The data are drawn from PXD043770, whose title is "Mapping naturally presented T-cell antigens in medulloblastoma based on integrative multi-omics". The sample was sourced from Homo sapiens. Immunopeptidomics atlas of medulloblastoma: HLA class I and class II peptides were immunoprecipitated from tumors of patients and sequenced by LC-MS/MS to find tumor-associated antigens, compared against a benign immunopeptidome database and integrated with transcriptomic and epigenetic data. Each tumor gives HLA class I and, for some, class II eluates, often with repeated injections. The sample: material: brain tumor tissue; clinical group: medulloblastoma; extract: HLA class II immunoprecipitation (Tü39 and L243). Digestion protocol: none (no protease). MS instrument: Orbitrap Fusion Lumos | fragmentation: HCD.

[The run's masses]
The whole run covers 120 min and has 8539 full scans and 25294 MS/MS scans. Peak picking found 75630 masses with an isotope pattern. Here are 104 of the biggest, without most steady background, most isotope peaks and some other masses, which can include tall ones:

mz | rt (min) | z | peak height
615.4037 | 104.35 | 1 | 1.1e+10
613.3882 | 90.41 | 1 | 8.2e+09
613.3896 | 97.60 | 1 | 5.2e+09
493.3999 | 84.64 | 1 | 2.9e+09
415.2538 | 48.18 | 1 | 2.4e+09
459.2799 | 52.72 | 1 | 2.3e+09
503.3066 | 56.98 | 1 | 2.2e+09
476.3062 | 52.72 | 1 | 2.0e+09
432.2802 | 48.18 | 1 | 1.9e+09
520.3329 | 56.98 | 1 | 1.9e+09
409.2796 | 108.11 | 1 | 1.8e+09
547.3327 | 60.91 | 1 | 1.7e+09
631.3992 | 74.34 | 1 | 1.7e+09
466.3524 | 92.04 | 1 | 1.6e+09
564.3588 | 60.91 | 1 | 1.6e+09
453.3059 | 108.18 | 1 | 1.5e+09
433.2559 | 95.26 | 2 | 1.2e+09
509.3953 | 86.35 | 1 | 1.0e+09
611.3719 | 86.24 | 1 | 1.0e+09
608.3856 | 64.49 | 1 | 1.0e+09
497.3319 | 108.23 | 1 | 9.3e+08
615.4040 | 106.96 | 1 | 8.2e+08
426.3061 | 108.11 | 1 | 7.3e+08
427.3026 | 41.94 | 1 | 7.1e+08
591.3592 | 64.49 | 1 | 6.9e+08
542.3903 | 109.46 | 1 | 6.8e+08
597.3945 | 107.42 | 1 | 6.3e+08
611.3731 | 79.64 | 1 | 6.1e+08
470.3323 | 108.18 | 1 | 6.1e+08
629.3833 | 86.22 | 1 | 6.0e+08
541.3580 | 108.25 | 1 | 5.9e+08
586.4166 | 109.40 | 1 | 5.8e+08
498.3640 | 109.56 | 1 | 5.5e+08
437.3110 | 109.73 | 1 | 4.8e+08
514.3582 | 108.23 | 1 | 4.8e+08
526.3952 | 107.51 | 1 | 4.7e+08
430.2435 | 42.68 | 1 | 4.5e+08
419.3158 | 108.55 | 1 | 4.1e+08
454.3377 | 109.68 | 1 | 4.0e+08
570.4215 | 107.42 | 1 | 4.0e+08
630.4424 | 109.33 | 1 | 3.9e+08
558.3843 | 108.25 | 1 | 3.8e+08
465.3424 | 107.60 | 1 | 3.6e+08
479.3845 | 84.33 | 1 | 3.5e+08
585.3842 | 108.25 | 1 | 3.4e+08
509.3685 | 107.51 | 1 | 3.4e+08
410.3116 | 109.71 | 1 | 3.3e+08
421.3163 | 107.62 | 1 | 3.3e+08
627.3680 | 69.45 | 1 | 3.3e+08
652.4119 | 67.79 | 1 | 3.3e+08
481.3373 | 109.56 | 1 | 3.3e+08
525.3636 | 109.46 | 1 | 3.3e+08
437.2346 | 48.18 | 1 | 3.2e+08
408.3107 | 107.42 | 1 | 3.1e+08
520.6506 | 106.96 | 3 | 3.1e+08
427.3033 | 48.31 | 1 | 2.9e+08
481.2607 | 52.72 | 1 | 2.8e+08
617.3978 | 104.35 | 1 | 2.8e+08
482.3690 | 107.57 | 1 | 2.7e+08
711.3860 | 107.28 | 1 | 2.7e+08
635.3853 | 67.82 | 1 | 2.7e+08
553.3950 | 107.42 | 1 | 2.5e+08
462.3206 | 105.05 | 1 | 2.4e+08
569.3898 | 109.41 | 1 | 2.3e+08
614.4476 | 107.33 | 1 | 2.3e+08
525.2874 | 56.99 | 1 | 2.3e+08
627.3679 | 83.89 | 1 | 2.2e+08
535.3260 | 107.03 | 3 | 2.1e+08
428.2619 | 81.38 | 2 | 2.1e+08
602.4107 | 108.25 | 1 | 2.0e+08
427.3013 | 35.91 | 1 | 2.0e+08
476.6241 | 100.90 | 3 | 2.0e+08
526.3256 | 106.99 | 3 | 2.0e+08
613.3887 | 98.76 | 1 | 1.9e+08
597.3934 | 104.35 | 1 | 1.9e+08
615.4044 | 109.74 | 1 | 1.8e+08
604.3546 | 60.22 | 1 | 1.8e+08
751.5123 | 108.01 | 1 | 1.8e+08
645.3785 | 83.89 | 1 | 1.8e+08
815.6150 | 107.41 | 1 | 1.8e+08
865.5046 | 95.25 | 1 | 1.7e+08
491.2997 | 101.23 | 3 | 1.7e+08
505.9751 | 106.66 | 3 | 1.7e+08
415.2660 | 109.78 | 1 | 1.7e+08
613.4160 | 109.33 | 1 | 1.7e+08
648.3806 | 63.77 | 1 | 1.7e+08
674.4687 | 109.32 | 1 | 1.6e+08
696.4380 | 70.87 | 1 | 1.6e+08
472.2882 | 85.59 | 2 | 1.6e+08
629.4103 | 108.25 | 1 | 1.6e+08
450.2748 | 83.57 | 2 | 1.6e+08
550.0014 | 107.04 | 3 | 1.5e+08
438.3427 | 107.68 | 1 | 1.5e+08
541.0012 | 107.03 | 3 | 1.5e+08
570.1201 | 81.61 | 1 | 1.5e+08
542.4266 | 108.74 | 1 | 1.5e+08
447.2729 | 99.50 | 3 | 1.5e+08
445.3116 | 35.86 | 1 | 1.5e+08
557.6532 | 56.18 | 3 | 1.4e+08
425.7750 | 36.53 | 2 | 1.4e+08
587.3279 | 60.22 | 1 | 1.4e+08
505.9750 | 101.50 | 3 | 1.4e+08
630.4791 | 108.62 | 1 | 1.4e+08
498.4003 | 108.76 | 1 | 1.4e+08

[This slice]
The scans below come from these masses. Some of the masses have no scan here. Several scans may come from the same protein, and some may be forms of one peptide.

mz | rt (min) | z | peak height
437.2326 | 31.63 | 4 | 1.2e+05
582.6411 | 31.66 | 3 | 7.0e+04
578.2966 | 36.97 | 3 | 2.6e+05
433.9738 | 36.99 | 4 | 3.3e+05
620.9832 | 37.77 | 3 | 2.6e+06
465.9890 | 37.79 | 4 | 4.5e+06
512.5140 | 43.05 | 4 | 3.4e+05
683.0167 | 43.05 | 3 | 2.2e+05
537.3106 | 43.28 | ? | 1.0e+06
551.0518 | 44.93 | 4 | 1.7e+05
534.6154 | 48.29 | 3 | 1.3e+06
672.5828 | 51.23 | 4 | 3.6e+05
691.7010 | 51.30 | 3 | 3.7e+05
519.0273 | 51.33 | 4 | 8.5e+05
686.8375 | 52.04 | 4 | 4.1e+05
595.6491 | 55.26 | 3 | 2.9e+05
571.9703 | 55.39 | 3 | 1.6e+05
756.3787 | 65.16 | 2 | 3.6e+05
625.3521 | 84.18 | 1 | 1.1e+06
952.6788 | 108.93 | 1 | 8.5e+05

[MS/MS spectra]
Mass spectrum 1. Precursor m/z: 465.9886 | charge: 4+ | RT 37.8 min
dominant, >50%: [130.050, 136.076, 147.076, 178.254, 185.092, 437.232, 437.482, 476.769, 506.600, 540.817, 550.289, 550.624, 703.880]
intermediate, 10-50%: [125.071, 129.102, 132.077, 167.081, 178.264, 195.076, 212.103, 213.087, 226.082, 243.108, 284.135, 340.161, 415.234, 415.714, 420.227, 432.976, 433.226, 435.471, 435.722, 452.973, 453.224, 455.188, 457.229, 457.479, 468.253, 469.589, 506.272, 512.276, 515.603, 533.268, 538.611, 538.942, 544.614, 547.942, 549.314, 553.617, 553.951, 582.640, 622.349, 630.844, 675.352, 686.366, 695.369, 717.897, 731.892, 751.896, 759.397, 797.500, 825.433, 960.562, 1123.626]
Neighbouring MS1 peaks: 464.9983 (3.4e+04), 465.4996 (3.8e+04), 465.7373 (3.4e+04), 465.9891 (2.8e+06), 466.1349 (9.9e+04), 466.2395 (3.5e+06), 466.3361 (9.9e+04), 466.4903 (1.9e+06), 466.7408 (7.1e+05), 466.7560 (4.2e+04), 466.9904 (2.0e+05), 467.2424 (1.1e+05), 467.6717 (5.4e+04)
Explained peaks: y_1-NH3 at 130.05 | Y immonium at 136.08 | y_1 at 147.08 | a_2 at 185.09 | b_2-H2O at 195.08 | internal PN at 212.10 | b_2 at 213.09 | internal NQ at 243.11 | y_2 at 284.14 | internal PNQ at 340.16 | y_10+++ at 415.23 | y_7++ at 420.23 | y_14++++ at 437.23 | y_14++++ isotope at 437.48 | b_4 at 455.19 | y_4 at 468.25 | y_11+++ at 469.59 | y_8++ at 476.77 | y_12+++ at 512.28 | y_9++ at 540.82 | y_13+++ at 550.29 | y_13+++ isotope at 550.62 | y_14+++ at 582.64 | y_10++ at 622.35 | y_11-NH3++ at 695.37 | y_11++ at 703.88 | y_12-NH3++ at 759.40
Ranking:
#1 DPNQYYKIRSQAIHQ [0.99]
From: Lysine--tRNA ligase (KARS1, Q15046)

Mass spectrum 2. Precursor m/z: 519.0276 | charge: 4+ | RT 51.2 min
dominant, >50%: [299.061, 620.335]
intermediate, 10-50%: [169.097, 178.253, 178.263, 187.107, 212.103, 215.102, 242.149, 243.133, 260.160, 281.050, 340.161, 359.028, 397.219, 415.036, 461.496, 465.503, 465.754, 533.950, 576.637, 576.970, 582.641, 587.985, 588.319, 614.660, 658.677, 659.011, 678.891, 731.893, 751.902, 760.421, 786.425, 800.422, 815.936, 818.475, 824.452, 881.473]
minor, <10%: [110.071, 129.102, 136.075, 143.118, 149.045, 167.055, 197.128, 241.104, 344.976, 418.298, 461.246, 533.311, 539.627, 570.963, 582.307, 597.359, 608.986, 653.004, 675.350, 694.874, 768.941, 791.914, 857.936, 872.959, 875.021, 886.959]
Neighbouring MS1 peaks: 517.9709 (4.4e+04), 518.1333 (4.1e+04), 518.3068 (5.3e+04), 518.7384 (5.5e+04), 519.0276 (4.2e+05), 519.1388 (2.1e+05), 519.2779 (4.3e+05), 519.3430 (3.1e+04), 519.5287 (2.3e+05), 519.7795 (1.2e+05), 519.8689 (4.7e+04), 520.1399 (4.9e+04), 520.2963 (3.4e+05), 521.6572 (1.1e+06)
Explained peaks: H immonium at 110.07 | Y immonium at 136.08 | a_2 at 187.11 | b_2 at 215.10 | y_2-H2O at 242.15 | y_2-NH3 at 243.13 | y_2 at 260.16 | internal PNQ at 340.16 | y_3 at 397.22 | y_15++++ at 465.50 | y_15++++ isotope at 465.75 | y_9++ at 533.31 | y_14+++ at 587.99 | y_14+++ isotope at 588.32 | y_10++ at 597.36 | y_15+++ at 620.34 | y_16+++ at 658.68 | y_16+++ isotope at 659.01 | y_11++ at 678.89 | y_12-NH3++ at 751.90 | y_12++ at 760.42 | y_13-NH3++ at 815.94 | y_13++ at 824.45 | y_14-NH3++ at 872.96 | y_14++ at 881.47
Ranking:
#1 VDPNQYYKIRSQAIHQL [0.99]
From: Lysine--tRNA ligase (KARS1, Q15046)

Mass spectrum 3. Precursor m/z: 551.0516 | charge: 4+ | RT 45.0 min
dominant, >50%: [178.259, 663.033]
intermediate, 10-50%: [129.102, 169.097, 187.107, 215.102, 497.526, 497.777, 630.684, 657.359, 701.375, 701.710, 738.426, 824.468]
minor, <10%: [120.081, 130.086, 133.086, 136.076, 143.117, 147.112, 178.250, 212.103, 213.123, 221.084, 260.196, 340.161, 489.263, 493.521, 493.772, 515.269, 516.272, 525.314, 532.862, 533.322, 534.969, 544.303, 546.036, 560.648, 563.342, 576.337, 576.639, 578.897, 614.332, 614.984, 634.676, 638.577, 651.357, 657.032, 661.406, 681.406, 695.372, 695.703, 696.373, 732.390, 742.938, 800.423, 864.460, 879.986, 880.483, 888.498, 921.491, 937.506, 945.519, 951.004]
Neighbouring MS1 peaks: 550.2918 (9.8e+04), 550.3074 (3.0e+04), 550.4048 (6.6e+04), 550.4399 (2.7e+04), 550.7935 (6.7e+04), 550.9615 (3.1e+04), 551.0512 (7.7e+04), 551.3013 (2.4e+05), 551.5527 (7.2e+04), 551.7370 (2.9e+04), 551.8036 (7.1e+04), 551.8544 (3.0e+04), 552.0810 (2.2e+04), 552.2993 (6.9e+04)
Compared with scan 2, the neutral mass is about 128.10 Da heavier. Shared peaks include that scan's b_2. Moved by the same mass, divided by the ion's charge: scan 2's y_3 to 525.31 (y_4 here), y_10++ to 661.41 (y_11++ here), y_11++ to 742.94 (y_12++ here), y_12++ to 824.47 (y_13++ here), y_13++ to 888.50 (y_14++ here).
Explained peaks: y_1-H2O at 129.10 | y_1-NH3 at 130.09 | Y immonium at 136.08 | y_1 at 147.11 | a_2 at 187.11 | b_2 at 215.10 | y_2 at 260.20 | internal PNQ at 340.16 | y_16++++ at 497.53 | y_16++++ isotope at 497.78 | y_4 at 525.31 | y_15+++ at 630.68 | y_11++ at 661.41 | y_16+++ at 663.03 | y_17+++ at 701.38 | y_17+++ isotope at 701.71 | y_12++ at 742.94 | y_13++ at 824.47 | y_14-NH3++ at 879.99 | y_14-NH3++ isotope at 880.48 | y_14++ at 888.50 | y_15++ at 945.52
Ranking:
#1 VDPNQYYKIRSQAIHQLK [0.99]
From: Lysine--tRNA ligase (KARS1, Q15046)

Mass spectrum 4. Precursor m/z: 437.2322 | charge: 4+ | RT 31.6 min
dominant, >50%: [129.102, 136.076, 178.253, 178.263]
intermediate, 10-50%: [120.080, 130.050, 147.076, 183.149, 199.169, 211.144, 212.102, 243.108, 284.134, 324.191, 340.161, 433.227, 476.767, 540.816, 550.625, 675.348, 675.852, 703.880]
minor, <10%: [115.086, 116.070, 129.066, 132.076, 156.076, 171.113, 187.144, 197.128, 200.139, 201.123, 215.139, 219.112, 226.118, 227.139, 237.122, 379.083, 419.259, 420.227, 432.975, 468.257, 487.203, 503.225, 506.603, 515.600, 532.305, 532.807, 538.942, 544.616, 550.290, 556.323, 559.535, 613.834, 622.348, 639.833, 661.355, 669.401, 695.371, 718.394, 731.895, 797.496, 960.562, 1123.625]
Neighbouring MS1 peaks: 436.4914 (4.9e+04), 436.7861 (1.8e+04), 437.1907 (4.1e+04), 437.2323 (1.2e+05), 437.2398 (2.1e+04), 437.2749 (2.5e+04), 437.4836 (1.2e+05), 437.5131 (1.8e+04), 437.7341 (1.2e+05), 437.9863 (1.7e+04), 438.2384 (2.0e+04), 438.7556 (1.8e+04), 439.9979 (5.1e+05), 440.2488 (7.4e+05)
Compared with scan 1, the neutral mass is about 115.03 Da lighter. The peaks in common include that scan's y_2, y_4, y_7++, y_8++, y_9++, y_10++, y_11++ and y_13+++. Moved by the same mass: that scan's b_4 to 340.16 (b_3 here).
Explained peaks: y_1-H2O at 129.07 | y_1-NH3 at 130.05 | Y immonium at 136.08 | y_1 at 147.08 | b_2 at 212.10 | y_4-NH3++ at 226.12 | y_2 at 284.13 | b_3 at 340.16 | y_7++ at 420.23 | p-NH3++++ at 432.98 | p-NH3++++ isotope at 433.23 | y_4 at 468.26 | y_8++ at 476.77 | b_4 at 503.23 | y_9-NH3++ at 532.31 | y_9-NH3++ isotope at 532.81 | y_9++ at 540.82 | y_13+++ at 550.29 | y_10-NH3++ at 613.83 | y_10++ at 622.35 | b_10++ at 639.83 | b_11++ at 675.35 | b_11++ isotope at 675.85 | y_11-NH3++ at 695.37 | y_11++ at 703.88 | b_12++ at 731.90
Ranking:
#1 PNQYYKIRSQAIHQ [0.99]
From: Lysine--tRNA ligase (KARS1, Q15046)

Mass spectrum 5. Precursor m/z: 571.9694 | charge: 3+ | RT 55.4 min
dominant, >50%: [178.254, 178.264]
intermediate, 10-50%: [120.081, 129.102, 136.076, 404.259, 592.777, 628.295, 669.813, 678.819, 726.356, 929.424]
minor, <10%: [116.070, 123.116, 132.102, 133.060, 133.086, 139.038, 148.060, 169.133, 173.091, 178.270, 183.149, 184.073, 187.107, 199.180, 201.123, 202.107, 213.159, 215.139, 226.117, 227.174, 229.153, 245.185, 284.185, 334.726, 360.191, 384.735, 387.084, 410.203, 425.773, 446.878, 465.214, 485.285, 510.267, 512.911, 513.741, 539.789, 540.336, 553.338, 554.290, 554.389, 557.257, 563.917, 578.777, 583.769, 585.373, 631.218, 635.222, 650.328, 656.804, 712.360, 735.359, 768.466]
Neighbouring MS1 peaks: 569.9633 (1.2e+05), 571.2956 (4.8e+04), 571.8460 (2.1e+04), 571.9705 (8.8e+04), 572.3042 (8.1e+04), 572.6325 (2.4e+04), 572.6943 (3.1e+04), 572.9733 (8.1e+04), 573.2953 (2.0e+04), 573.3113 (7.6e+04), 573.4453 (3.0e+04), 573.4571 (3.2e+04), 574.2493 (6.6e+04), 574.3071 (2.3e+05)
Explained peaks: y_1 at 132.10 | y_2-H2O at 227.17 | y_2 at 245.19 | b_8++ at 465.21 | b_9++ at 513.74 | b_10++ at 557.26 | b_11-H2O++ at 583.77 | b_11++ at 592.78 | b_12++ at 628.30 | b_13-H2O++ at 669.81 | b_13++ at 678.82 | b_14-H2O++ at 726.36 | b_14++ at 735.36 | b_8 at 929.42
Ranking:
#1 SSHRNSM[Oxidation]IPSAATLII [0.99]
From: Calsyntenin-3 (CLSTN3, Q9BQT9)

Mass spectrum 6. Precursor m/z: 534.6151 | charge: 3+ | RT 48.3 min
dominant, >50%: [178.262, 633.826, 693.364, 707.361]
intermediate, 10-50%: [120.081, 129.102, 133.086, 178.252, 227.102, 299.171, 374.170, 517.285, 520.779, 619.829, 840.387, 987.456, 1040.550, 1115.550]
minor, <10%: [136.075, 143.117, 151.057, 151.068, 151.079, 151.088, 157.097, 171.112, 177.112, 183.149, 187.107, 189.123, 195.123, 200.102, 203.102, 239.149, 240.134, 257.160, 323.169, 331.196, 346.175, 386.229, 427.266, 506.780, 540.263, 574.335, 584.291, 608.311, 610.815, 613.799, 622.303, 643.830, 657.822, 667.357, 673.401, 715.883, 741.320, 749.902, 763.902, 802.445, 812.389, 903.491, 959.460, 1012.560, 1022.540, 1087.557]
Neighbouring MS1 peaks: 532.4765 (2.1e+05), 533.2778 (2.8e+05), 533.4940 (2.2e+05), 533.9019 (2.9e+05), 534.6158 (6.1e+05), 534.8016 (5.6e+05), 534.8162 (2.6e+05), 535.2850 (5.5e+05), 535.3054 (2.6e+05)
Explained peaks: F immonium at 120.08 | a_2 at 143.12 | b_2 at 171.11 | y_2 at 189.12 | internal AQ at 200.10 | internal PE at 227.10 | internal QK at 257.16 | b_3 at 299.17 | internal PEF at 374.17 | b_4 at 427.27 | b_9++ at 520.78 | b_5 at 574.34 | b_11++ at 633.83 | b_6 at 673.40 | b_12++ at 707.36 | b_13++ at 763.90 | b_7 at 802.45 | b_8 at 903.49 | a_9 at 1012.56 | b_9-H2O at 1022.54 | b_9 at 1040.55
Ranking:
#1 VAQKFVETHPEFIG [0.99]
From: Adenosine deaminase 2 (ADA2, Q9NZK5)

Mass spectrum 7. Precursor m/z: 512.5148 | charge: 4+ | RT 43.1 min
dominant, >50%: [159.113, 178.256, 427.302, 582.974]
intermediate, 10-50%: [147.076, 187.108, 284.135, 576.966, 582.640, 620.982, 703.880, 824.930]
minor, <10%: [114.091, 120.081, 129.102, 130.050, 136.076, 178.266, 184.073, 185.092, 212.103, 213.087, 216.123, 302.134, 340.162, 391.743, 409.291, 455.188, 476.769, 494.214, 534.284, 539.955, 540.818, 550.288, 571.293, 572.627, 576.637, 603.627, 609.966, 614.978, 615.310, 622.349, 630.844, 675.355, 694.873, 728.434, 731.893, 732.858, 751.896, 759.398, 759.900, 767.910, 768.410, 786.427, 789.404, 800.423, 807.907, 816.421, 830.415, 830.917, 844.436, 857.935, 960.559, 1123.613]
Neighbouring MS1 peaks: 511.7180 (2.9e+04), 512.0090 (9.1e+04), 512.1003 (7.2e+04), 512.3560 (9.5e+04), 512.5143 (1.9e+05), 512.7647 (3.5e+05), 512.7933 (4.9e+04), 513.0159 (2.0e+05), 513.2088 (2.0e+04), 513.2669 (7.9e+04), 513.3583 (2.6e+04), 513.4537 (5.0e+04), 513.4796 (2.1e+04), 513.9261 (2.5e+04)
Relative to scan 1, this peptide measures about 186.10 Da heavier. The peaks in common include that scan's y_1, y_2, y_8++, y_9++, y_10++, y_11++, y_13+++ and y_14+++.
Explained peaks: y_1-NH3 at 130.05 | Y immonium at 136.08 | y_1 at 147.08 | a_2 at 159.11 | internal DP-CO at 185.09 | b_2 at 187.11 | internal PN at 212.10 | internal DP at 213.09 | y_2 at 284.14 | b_3 at 302.13 | internal PNQ at 340.16 | internal QYY at 455.19 | y_8++ at 476.77 | y_9++ at 540.82 | y_13+++ at 550.29 | y_14+++ at 582.64 | y_14+++ isotope at 582.97 | y_15+++ at 620.98 | y_10++ at 622.35 | y_11-H2O++ at 694.87 | y_11++ at 703.88 | y_12-NH3++ at 759.40 | y_12-NH3++ isotope at 759.90 | y_12++ at 767.91 | y_12++ isotope at 768.41 | y_13-NH3++ at 816.42 | y_13++ at 824.93
Ranking:
#1 SVDPNQYYKIRSQAIHQ [0.99]
From: Lysine--tRNA ligase (KARS1, Q15046)

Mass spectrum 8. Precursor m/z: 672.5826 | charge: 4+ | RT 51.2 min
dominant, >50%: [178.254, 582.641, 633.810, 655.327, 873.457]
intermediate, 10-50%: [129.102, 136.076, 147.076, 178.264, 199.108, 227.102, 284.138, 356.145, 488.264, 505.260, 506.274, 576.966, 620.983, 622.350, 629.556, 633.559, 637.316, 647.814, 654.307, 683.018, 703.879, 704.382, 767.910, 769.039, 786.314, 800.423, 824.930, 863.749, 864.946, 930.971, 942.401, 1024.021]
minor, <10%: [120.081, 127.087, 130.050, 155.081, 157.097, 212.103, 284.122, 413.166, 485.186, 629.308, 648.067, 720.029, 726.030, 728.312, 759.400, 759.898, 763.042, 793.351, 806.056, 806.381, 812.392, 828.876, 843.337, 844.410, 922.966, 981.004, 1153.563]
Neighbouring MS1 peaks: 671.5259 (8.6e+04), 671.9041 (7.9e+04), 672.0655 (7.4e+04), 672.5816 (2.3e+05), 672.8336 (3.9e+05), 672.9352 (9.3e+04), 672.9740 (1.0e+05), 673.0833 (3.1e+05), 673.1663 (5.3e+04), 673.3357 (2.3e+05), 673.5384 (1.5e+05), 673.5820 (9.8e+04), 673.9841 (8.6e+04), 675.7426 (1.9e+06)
Relative to scan 7, the neutral mass is about 640.27 Da heavier. Shared peaks include that scan's y_1, y_2, y_10++, y_11++, y_12++, y_13++, y_14+++ and y_15+++. Moved by the same mass: scan 7's b_3 to 942.40 (b_9 here).
Explained peaks: a_2 at 129.10 | y_1-NH3 at 130.05 | Y immonium at 136.08 | y_1 at 147.08 | b_2 at 157.10 | internal GPE at 284.12 | y_2 at 284.14 | internal PEE at 356.15 | internal GPEE at 413.17 | internal PEEE at 485.19 | y_14+++ at 582.64 | y_15+++ at 620.98 | y_10++ at 622.35 | y_21++++ at 633.56 | y_21++++ isotope at 633.81 | y_22++++ at 647.81 | y_22++++ isotope at 648.07 | y_17+++ at 683.02 | y_11++ at 703.88 | y_11++ isotope at 704.38 | y_18+++ at 726.03 | b_7 at 728.31 | y_12-NH3++ at 759.40 | y_12-NH3++ isotope at 759.90 | y_12++ at 767.91 | y_19+++ at 769.04 | y_13++ at 824.93 | y_21+++ at 844.41 | y_14-NH3++ at 864.95 | y_14++ at 873.46 | y_15++ at 930.97 | b_9 at 942.40 | y_17++ at 1024.02
Ranking:
#1 VGPEEESVDPNQYYKIRSQAIHQ [0.99]
From: Lysine--tRNA ligase (KARS1, Q15046)

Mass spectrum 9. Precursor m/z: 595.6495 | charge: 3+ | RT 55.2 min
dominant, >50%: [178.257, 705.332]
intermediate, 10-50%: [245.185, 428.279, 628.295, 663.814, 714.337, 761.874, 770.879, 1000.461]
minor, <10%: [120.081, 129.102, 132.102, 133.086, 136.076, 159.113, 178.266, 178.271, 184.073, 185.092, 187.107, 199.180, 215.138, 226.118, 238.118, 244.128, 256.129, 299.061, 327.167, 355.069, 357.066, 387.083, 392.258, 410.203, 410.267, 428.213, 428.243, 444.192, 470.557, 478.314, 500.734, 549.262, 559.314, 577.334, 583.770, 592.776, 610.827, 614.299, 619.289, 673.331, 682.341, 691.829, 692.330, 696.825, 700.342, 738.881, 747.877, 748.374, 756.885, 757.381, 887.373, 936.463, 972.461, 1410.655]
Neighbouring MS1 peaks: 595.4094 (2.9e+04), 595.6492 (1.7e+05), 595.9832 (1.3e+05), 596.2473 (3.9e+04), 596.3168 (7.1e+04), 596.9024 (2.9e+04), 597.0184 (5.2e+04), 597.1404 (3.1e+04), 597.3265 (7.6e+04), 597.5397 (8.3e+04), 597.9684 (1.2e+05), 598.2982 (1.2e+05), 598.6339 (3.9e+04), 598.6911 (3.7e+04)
Compared with scan 5, the neutral mass is about 71.04 Da heavier. Recurring here: that scan's y_1 and y_2. Shifted by that mass, divided by the ion's charge: scan 5's b_8 to 1000.46 (b_9 here), b_8++ to 500.73 (b_9++ here), b_9++ to 549.26 (b_10++ here), b_10++ to 592.78 (b_11++ here), b_11++ to 628.30 (b_12++ here).
Explained peaks: y_1 at 132.10 | internal PS at 185.09 | internal TL at 215.14 | internal AAT-H2O at 226.12 | internal PSA-H2O at 238.12 | internal AAT at 244.13 | y_2 at 245.19 | internal PSA at 256.13 | internal PSAA at 327.17 | internal PSAAT at 428.21 | b_8++ at 444.19 | b_9++ at 500.73 | b_10++ at 549.26 | b_11-H2O++ at 583.77 | b_11++ at 592.78 | b_12-H2O++ at 619.29 | b_12++ at 628.30 | b_13++ at 663.81 | b_14-H2O++ at 705.33 | b_14++ at 714.34 | b_15-H2O++ at 761.87 | b_15++ at 770.88 | b_8 at 887.37 | b_9-CH4SO at 936.46 | a_9 at 972.46 | b_9 at 1000.46
Ranking:
#1 ASSHRNSM[Oxidation]IPSAATLII [0.99]
From: Calsyntenin-3 (CLSTN3, Q9BQT9)

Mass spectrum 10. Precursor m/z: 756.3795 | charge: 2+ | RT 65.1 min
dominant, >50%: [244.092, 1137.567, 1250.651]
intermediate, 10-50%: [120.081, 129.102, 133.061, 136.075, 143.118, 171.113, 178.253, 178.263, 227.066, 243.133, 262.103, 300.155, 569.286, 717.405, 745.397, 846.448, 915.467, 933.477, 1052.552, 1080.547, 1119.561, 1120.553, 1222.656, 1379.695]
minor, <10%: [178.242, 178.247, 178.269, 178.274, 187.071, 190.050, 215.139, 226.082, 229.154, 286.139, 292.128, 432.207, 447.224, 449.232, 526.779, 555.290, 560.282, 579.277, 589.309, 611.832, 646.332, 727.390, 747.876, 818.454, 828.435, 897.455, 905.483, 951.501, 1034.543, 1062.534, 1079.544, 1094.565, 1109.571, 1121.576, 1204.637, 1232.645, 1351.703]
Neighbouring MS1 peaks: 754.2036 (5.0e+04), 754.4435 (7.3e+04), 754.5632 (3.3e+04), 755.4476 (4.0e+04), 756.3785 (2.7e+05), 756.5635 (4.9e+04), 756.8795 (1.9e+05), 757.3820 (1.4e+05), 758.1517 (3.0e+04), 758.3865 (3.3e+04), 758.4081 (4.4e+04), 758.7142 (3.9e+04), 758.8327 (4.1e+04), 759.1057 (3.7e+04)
Explained peaks: F immonium at 120.08 | y_1 at 133.06 | internal GL-CO at 143.12 | internal GL at 171.11 | b_2 at 187.07 | internal LE-CO at 215.14 | internal LE at 243.13 | y_2-H2O at 244.09 | y_2 at 262.10 | b_3 at 286.14 | internal SFG at 292.13 | internal GLE at 300.16 | y_4 at 432.21 | internal FGLE at 447.22 | b_11-H2O++ at 560.28 | b_11++ at 569.29 | y_5 at 579.28 | b_5 at 589.31 | b_6 at 646.33 | a_7 at 717.41 | b_7-H2O at 727.39 | b_7 at 745.40 | a_8 at 818.45 | b_8-H2O at 828.44 | b_8 at 846.45 | a_9 at 905.48 | b_9-H2O at 915.47 | b_9 at 933.48 | a_10 at 1052.55 | b_10-H2O at 1062.53 | y_10 at 1079.54 | b_10 at 1080.55 | a_11 at 1109.57 | b_11-H2O at 1119.56 | b_11 at 1137.57 | a_12 at 1222.66 | b_12-H2O at 1232.65 | b_12 at 1250.65 | a_13 at 1351.70 | b_13 at 1379.70
Ranking:
#1 EGVFRGVTSFGLEN [0.99]
From: Granzyme A (GZMA, P12544)

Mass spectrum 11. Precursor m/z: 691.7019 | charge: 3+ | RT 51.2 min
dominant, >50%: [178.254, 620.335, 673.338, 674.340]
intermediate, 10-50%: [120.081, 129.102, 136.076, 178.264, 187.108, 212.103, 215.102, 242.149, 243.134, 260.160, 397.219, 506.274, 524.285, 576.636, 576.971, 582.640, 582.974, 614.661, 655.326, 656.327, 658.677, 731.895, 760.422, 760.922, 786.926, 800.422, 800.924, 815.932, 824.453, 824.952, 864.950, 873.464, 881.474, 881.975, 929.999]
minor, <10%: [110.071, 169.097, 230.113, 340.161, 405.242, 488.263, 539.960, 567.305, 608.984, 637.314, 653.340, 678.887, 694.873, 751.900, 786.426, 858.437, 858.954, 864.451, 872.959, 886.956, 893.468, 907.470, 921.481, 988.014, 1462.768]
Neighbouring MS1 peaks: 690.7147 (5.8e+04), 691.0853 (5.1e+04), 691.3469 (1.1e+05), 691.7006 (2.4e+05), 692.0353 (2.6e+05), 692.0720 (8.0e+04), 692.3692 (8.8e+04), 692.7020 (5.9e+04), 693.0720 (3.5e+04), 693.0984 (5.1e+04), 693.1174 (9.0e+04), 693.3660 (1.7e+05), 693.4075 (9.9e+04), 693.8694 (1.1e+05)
The same neutral mass as scan 2, in a different charge state and at about the same time. Recurring here: scan 2's y_2, y_3, y_11++, y_12++, y_13++, y_14++, y_15+++ and y_16+++.
Explained peaks: H immonium at 110.07 | Y immonium at 136.08 | a_2 at 187.11 | b_2 at 215.10 | y_2-H2O at 242.15 | y_2-NH3 at 243.13 | y_2 at 260.16 | internal PNQ at 340.16 | y_3 at 397.22 | y_15+++ at 620.34 | y_16+++ at 658.68 | b_11-NH3++ at 674.34 | y_11++ at 678.89 | y_12++ at 760.42 | y_12++ isotope at 760.92 | y_13-NH3++ at 815.93 | y_13++ at 824.45 | y_13++ isotope at 824.95 | y_14-NH3++ at 872.96 | y_14-NH3++ isotope at 873.46 | y_14++ at 881.47 | y_14++ isotope at 881.98 | b_15++ at 907.47 | y_15-NH3++ at 921.48 | y_15++ at 930.00
Ranking:
#1 VDPNQYYKIRSQAIHQL [0.90]
From: Lysine--tRNA ligase (KARS1, Q15046)

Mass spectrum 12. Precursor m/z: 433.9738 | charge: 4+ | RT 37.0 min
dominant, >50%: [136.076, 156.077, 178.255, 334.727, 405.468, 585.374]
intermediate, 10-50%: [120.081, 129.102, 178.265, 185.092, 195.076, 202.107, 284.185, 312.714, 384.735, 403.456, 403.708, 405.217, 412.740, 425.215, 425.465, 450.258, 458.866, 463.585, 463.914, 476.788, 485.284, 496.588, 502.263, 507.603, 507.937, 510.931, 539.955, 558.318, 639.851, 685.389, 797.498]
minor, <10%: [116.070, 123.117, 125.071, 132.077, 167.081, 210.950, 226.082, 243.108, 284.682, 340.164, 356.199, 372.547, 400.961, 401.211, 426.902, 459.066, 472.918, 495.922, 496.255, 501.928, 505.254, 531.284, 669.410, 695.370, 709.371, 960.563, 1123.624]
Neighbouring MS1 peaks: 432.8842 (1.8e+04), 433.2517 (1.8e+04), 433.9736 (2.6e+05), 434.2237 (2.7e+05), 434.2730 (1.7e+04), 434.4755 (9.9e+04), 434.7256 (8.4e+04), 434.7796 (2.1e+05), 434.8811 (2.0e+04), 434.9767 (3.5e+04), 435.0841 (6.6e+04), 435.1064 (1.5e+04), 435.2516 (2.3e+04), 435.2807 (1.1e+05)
Against scan 1, the neutral mass is about 128.06 Da lighter. Shifted by that mass, divided by the ion's charge: that scan's y_2 to 156.08 (y_1 here), y_7++ to 356.20 (y_6++ here), y_8++ to 412.74 (y_7++ here), y_9++ to 476.79 (y_8++ here), y_10++ to 558.32 (y_9++ here).
Explained peaks: Y immonium at 136.08 | y_1 at 156.08 | a_2 at 185.09 | b_2-H2O at 195.08 | internal PNQ at 340.16 | y_6++ at 356.20 | y_9+++ at 372.55 | y_13++++ at 405.22 | y_13++++ isotope at 405.47 | y_7++ at 412.74 | y_10+++ at 426.90 | y_8++ at 476.79 | internal IRSQ at 485.28 | y_12+++ at 507.60 | y_12+++ isotope at 507.94 | y_13+++ at 539.96 | y_9++ at 558.32 | y_10++ at 639.85 | y_11-NH3++ at 695.37
Ranking:
#1 DPNQYYKIRSQAIH [0.99]
From: Lysine--tRNA ligase (KARS1, Q15046)

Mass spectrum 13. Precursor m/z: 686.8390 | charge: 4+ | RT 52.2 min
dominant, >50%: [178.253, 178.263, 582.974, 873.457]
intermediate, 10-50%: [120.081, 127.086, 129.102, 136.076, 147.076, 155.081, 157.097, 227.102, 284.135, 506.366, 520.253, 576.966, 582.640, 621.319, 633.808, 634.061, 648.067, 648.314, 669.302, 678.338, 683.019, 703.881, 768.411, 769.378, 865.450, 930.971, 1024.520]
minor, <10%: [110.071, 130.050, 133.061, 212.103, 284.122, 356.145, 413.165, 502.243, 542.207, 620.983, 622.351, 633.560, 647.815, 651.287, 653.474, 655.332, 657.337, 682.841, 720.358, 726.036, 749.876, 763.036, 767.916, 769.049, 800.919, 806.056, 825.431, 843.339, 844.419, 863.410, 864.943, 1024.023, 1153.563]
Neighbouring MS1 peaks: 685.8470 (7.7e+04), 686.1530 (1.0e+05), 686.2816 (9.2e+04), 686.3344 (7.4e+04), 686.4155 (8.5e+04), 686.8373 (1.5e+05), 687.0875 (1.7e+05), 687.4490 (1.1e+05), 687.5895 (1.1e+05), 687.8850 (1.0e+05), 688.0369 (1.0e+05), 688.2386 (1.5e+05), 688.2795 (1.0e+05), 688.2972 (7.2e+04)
Compared with scan 8, this peptide measures about 57.03 Da heavier. Shared peaks include scan 8's y_15+++, y_17++, y_17+++, y_18+++, y_19+++, y_21+++, y_21++++ and y_22++++.
Explained peaks: H immonium at 110.07 | a_2 at 129.10 | y_1-NH3 at 130.05 | Y immonium at 136.08 | y_1 at 147.08 | b_2 at 157.10 | internal GPE at 284.12 | y_2 at 284.14 | internal PEE at 356.15 | internal GPEE at 413.17 | y_14+++ at 582.64 | y_14+++ isotope at 582.97 | y_15+++ at 620.98 | y_15+++ isotope at 621.32 | y_10++ at 622.35 | y_21++++ at 633.56 | y_21++++ isotope at 633.81 | y_21++++ 2nd isotope at 634.06 | y_22++++ at 647.82 | y_17+++ at 683.02 | y_11++ at 703.88 | y_18+++ at 726.04 | y_12++ at 767.92 | y_12++ isotope at 768.41 | y_19+++ at 769.05 | y_19+++ isotope at 769.38 | y_21+++ at 844.42 | y_22+++ at 863.41 | y_14-NH3++ at 864.94 | y_14-NH3++ isotope at 865.45 | y_14++ at 873.46 | y_15++ at 930.97 | y_17++ at 1024.02 | y_17++ isotope at 1024.52
Ranking:
#1 GVGPEEESVDPNQYYKIRSQAIHQ [0.99]
From: Lysine--tRNA ligase (KARS1, Q15046)

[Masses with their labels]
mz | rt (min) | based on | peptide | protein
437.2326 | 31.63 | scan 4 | PNQYYKIRSQAIHQ | KARS1
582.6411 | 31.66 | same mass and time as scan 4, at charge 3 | PNQYYKIRSQAIHQ | KARS1
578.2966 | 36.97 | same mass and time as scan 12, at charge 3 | DPNQYYKIRSQAIH | KARS1
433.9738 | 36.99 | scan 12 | DPNQYYKIRSQAIH | KARS1
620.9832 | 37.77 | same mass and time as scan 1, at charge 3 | DPNQYYKIRSQAIHQ | KARS1
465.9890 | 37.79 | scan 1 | DPNQYYKIRSQAIHQ | KARS1
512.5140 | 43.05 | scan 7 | SVDPNQYYKIRSQAIHQ | KARS1
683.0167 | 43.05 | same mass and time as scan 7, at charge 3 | SVDPNQYYKIRSQAIHQ | KARS1
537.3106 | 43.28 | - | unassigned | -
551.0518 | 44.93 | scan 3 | VDPNQYYKIRSQAIHQLK | KARS1
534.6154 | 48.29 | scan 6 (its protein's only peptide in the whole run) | VAQKFVETHPEFIG | ADA2 (rests on one peptide)
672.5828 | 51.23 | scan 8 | VGPEEESVDPNQYYKIRSQAIHQ | KARS1
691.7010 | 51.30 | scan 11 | VDPNQYYKIRSQAIHQL | KARS1
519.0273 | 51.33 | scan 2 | VDPNQYYKIRSQAIHQL | KARS1
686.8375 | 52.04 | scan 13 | GVGPEEESVDPNQYYKIRSQAIHQ | KARS1
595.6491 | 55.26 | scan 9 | ASSHRNSM[Oxidation]IPSAATLII | CLSTN3
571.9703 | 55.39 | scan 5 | SSHRNSM[Oxidation]IPSAATLII | CLSTN3
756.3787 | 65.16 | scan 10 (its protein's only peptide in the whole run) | EGVFRGVTSFGLEN | GZMA (rests on one peptide)
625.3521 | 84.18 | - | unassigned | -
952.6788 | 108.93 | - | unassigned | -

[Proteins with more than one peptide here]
- Scans 1, 2, 3, 4, 7, 8, 11, 12 and 13: 8 peptides of Lysine--tRNA ligase (KARS1, Q15046). These scans cover residues 63-88 of its 597 residues.
- Scans 5 and 9: 2 peptides of Calsyntenin-3 (CLSTN3, Q9BQT9). These scans cover residues 836-852 of its 956 residues.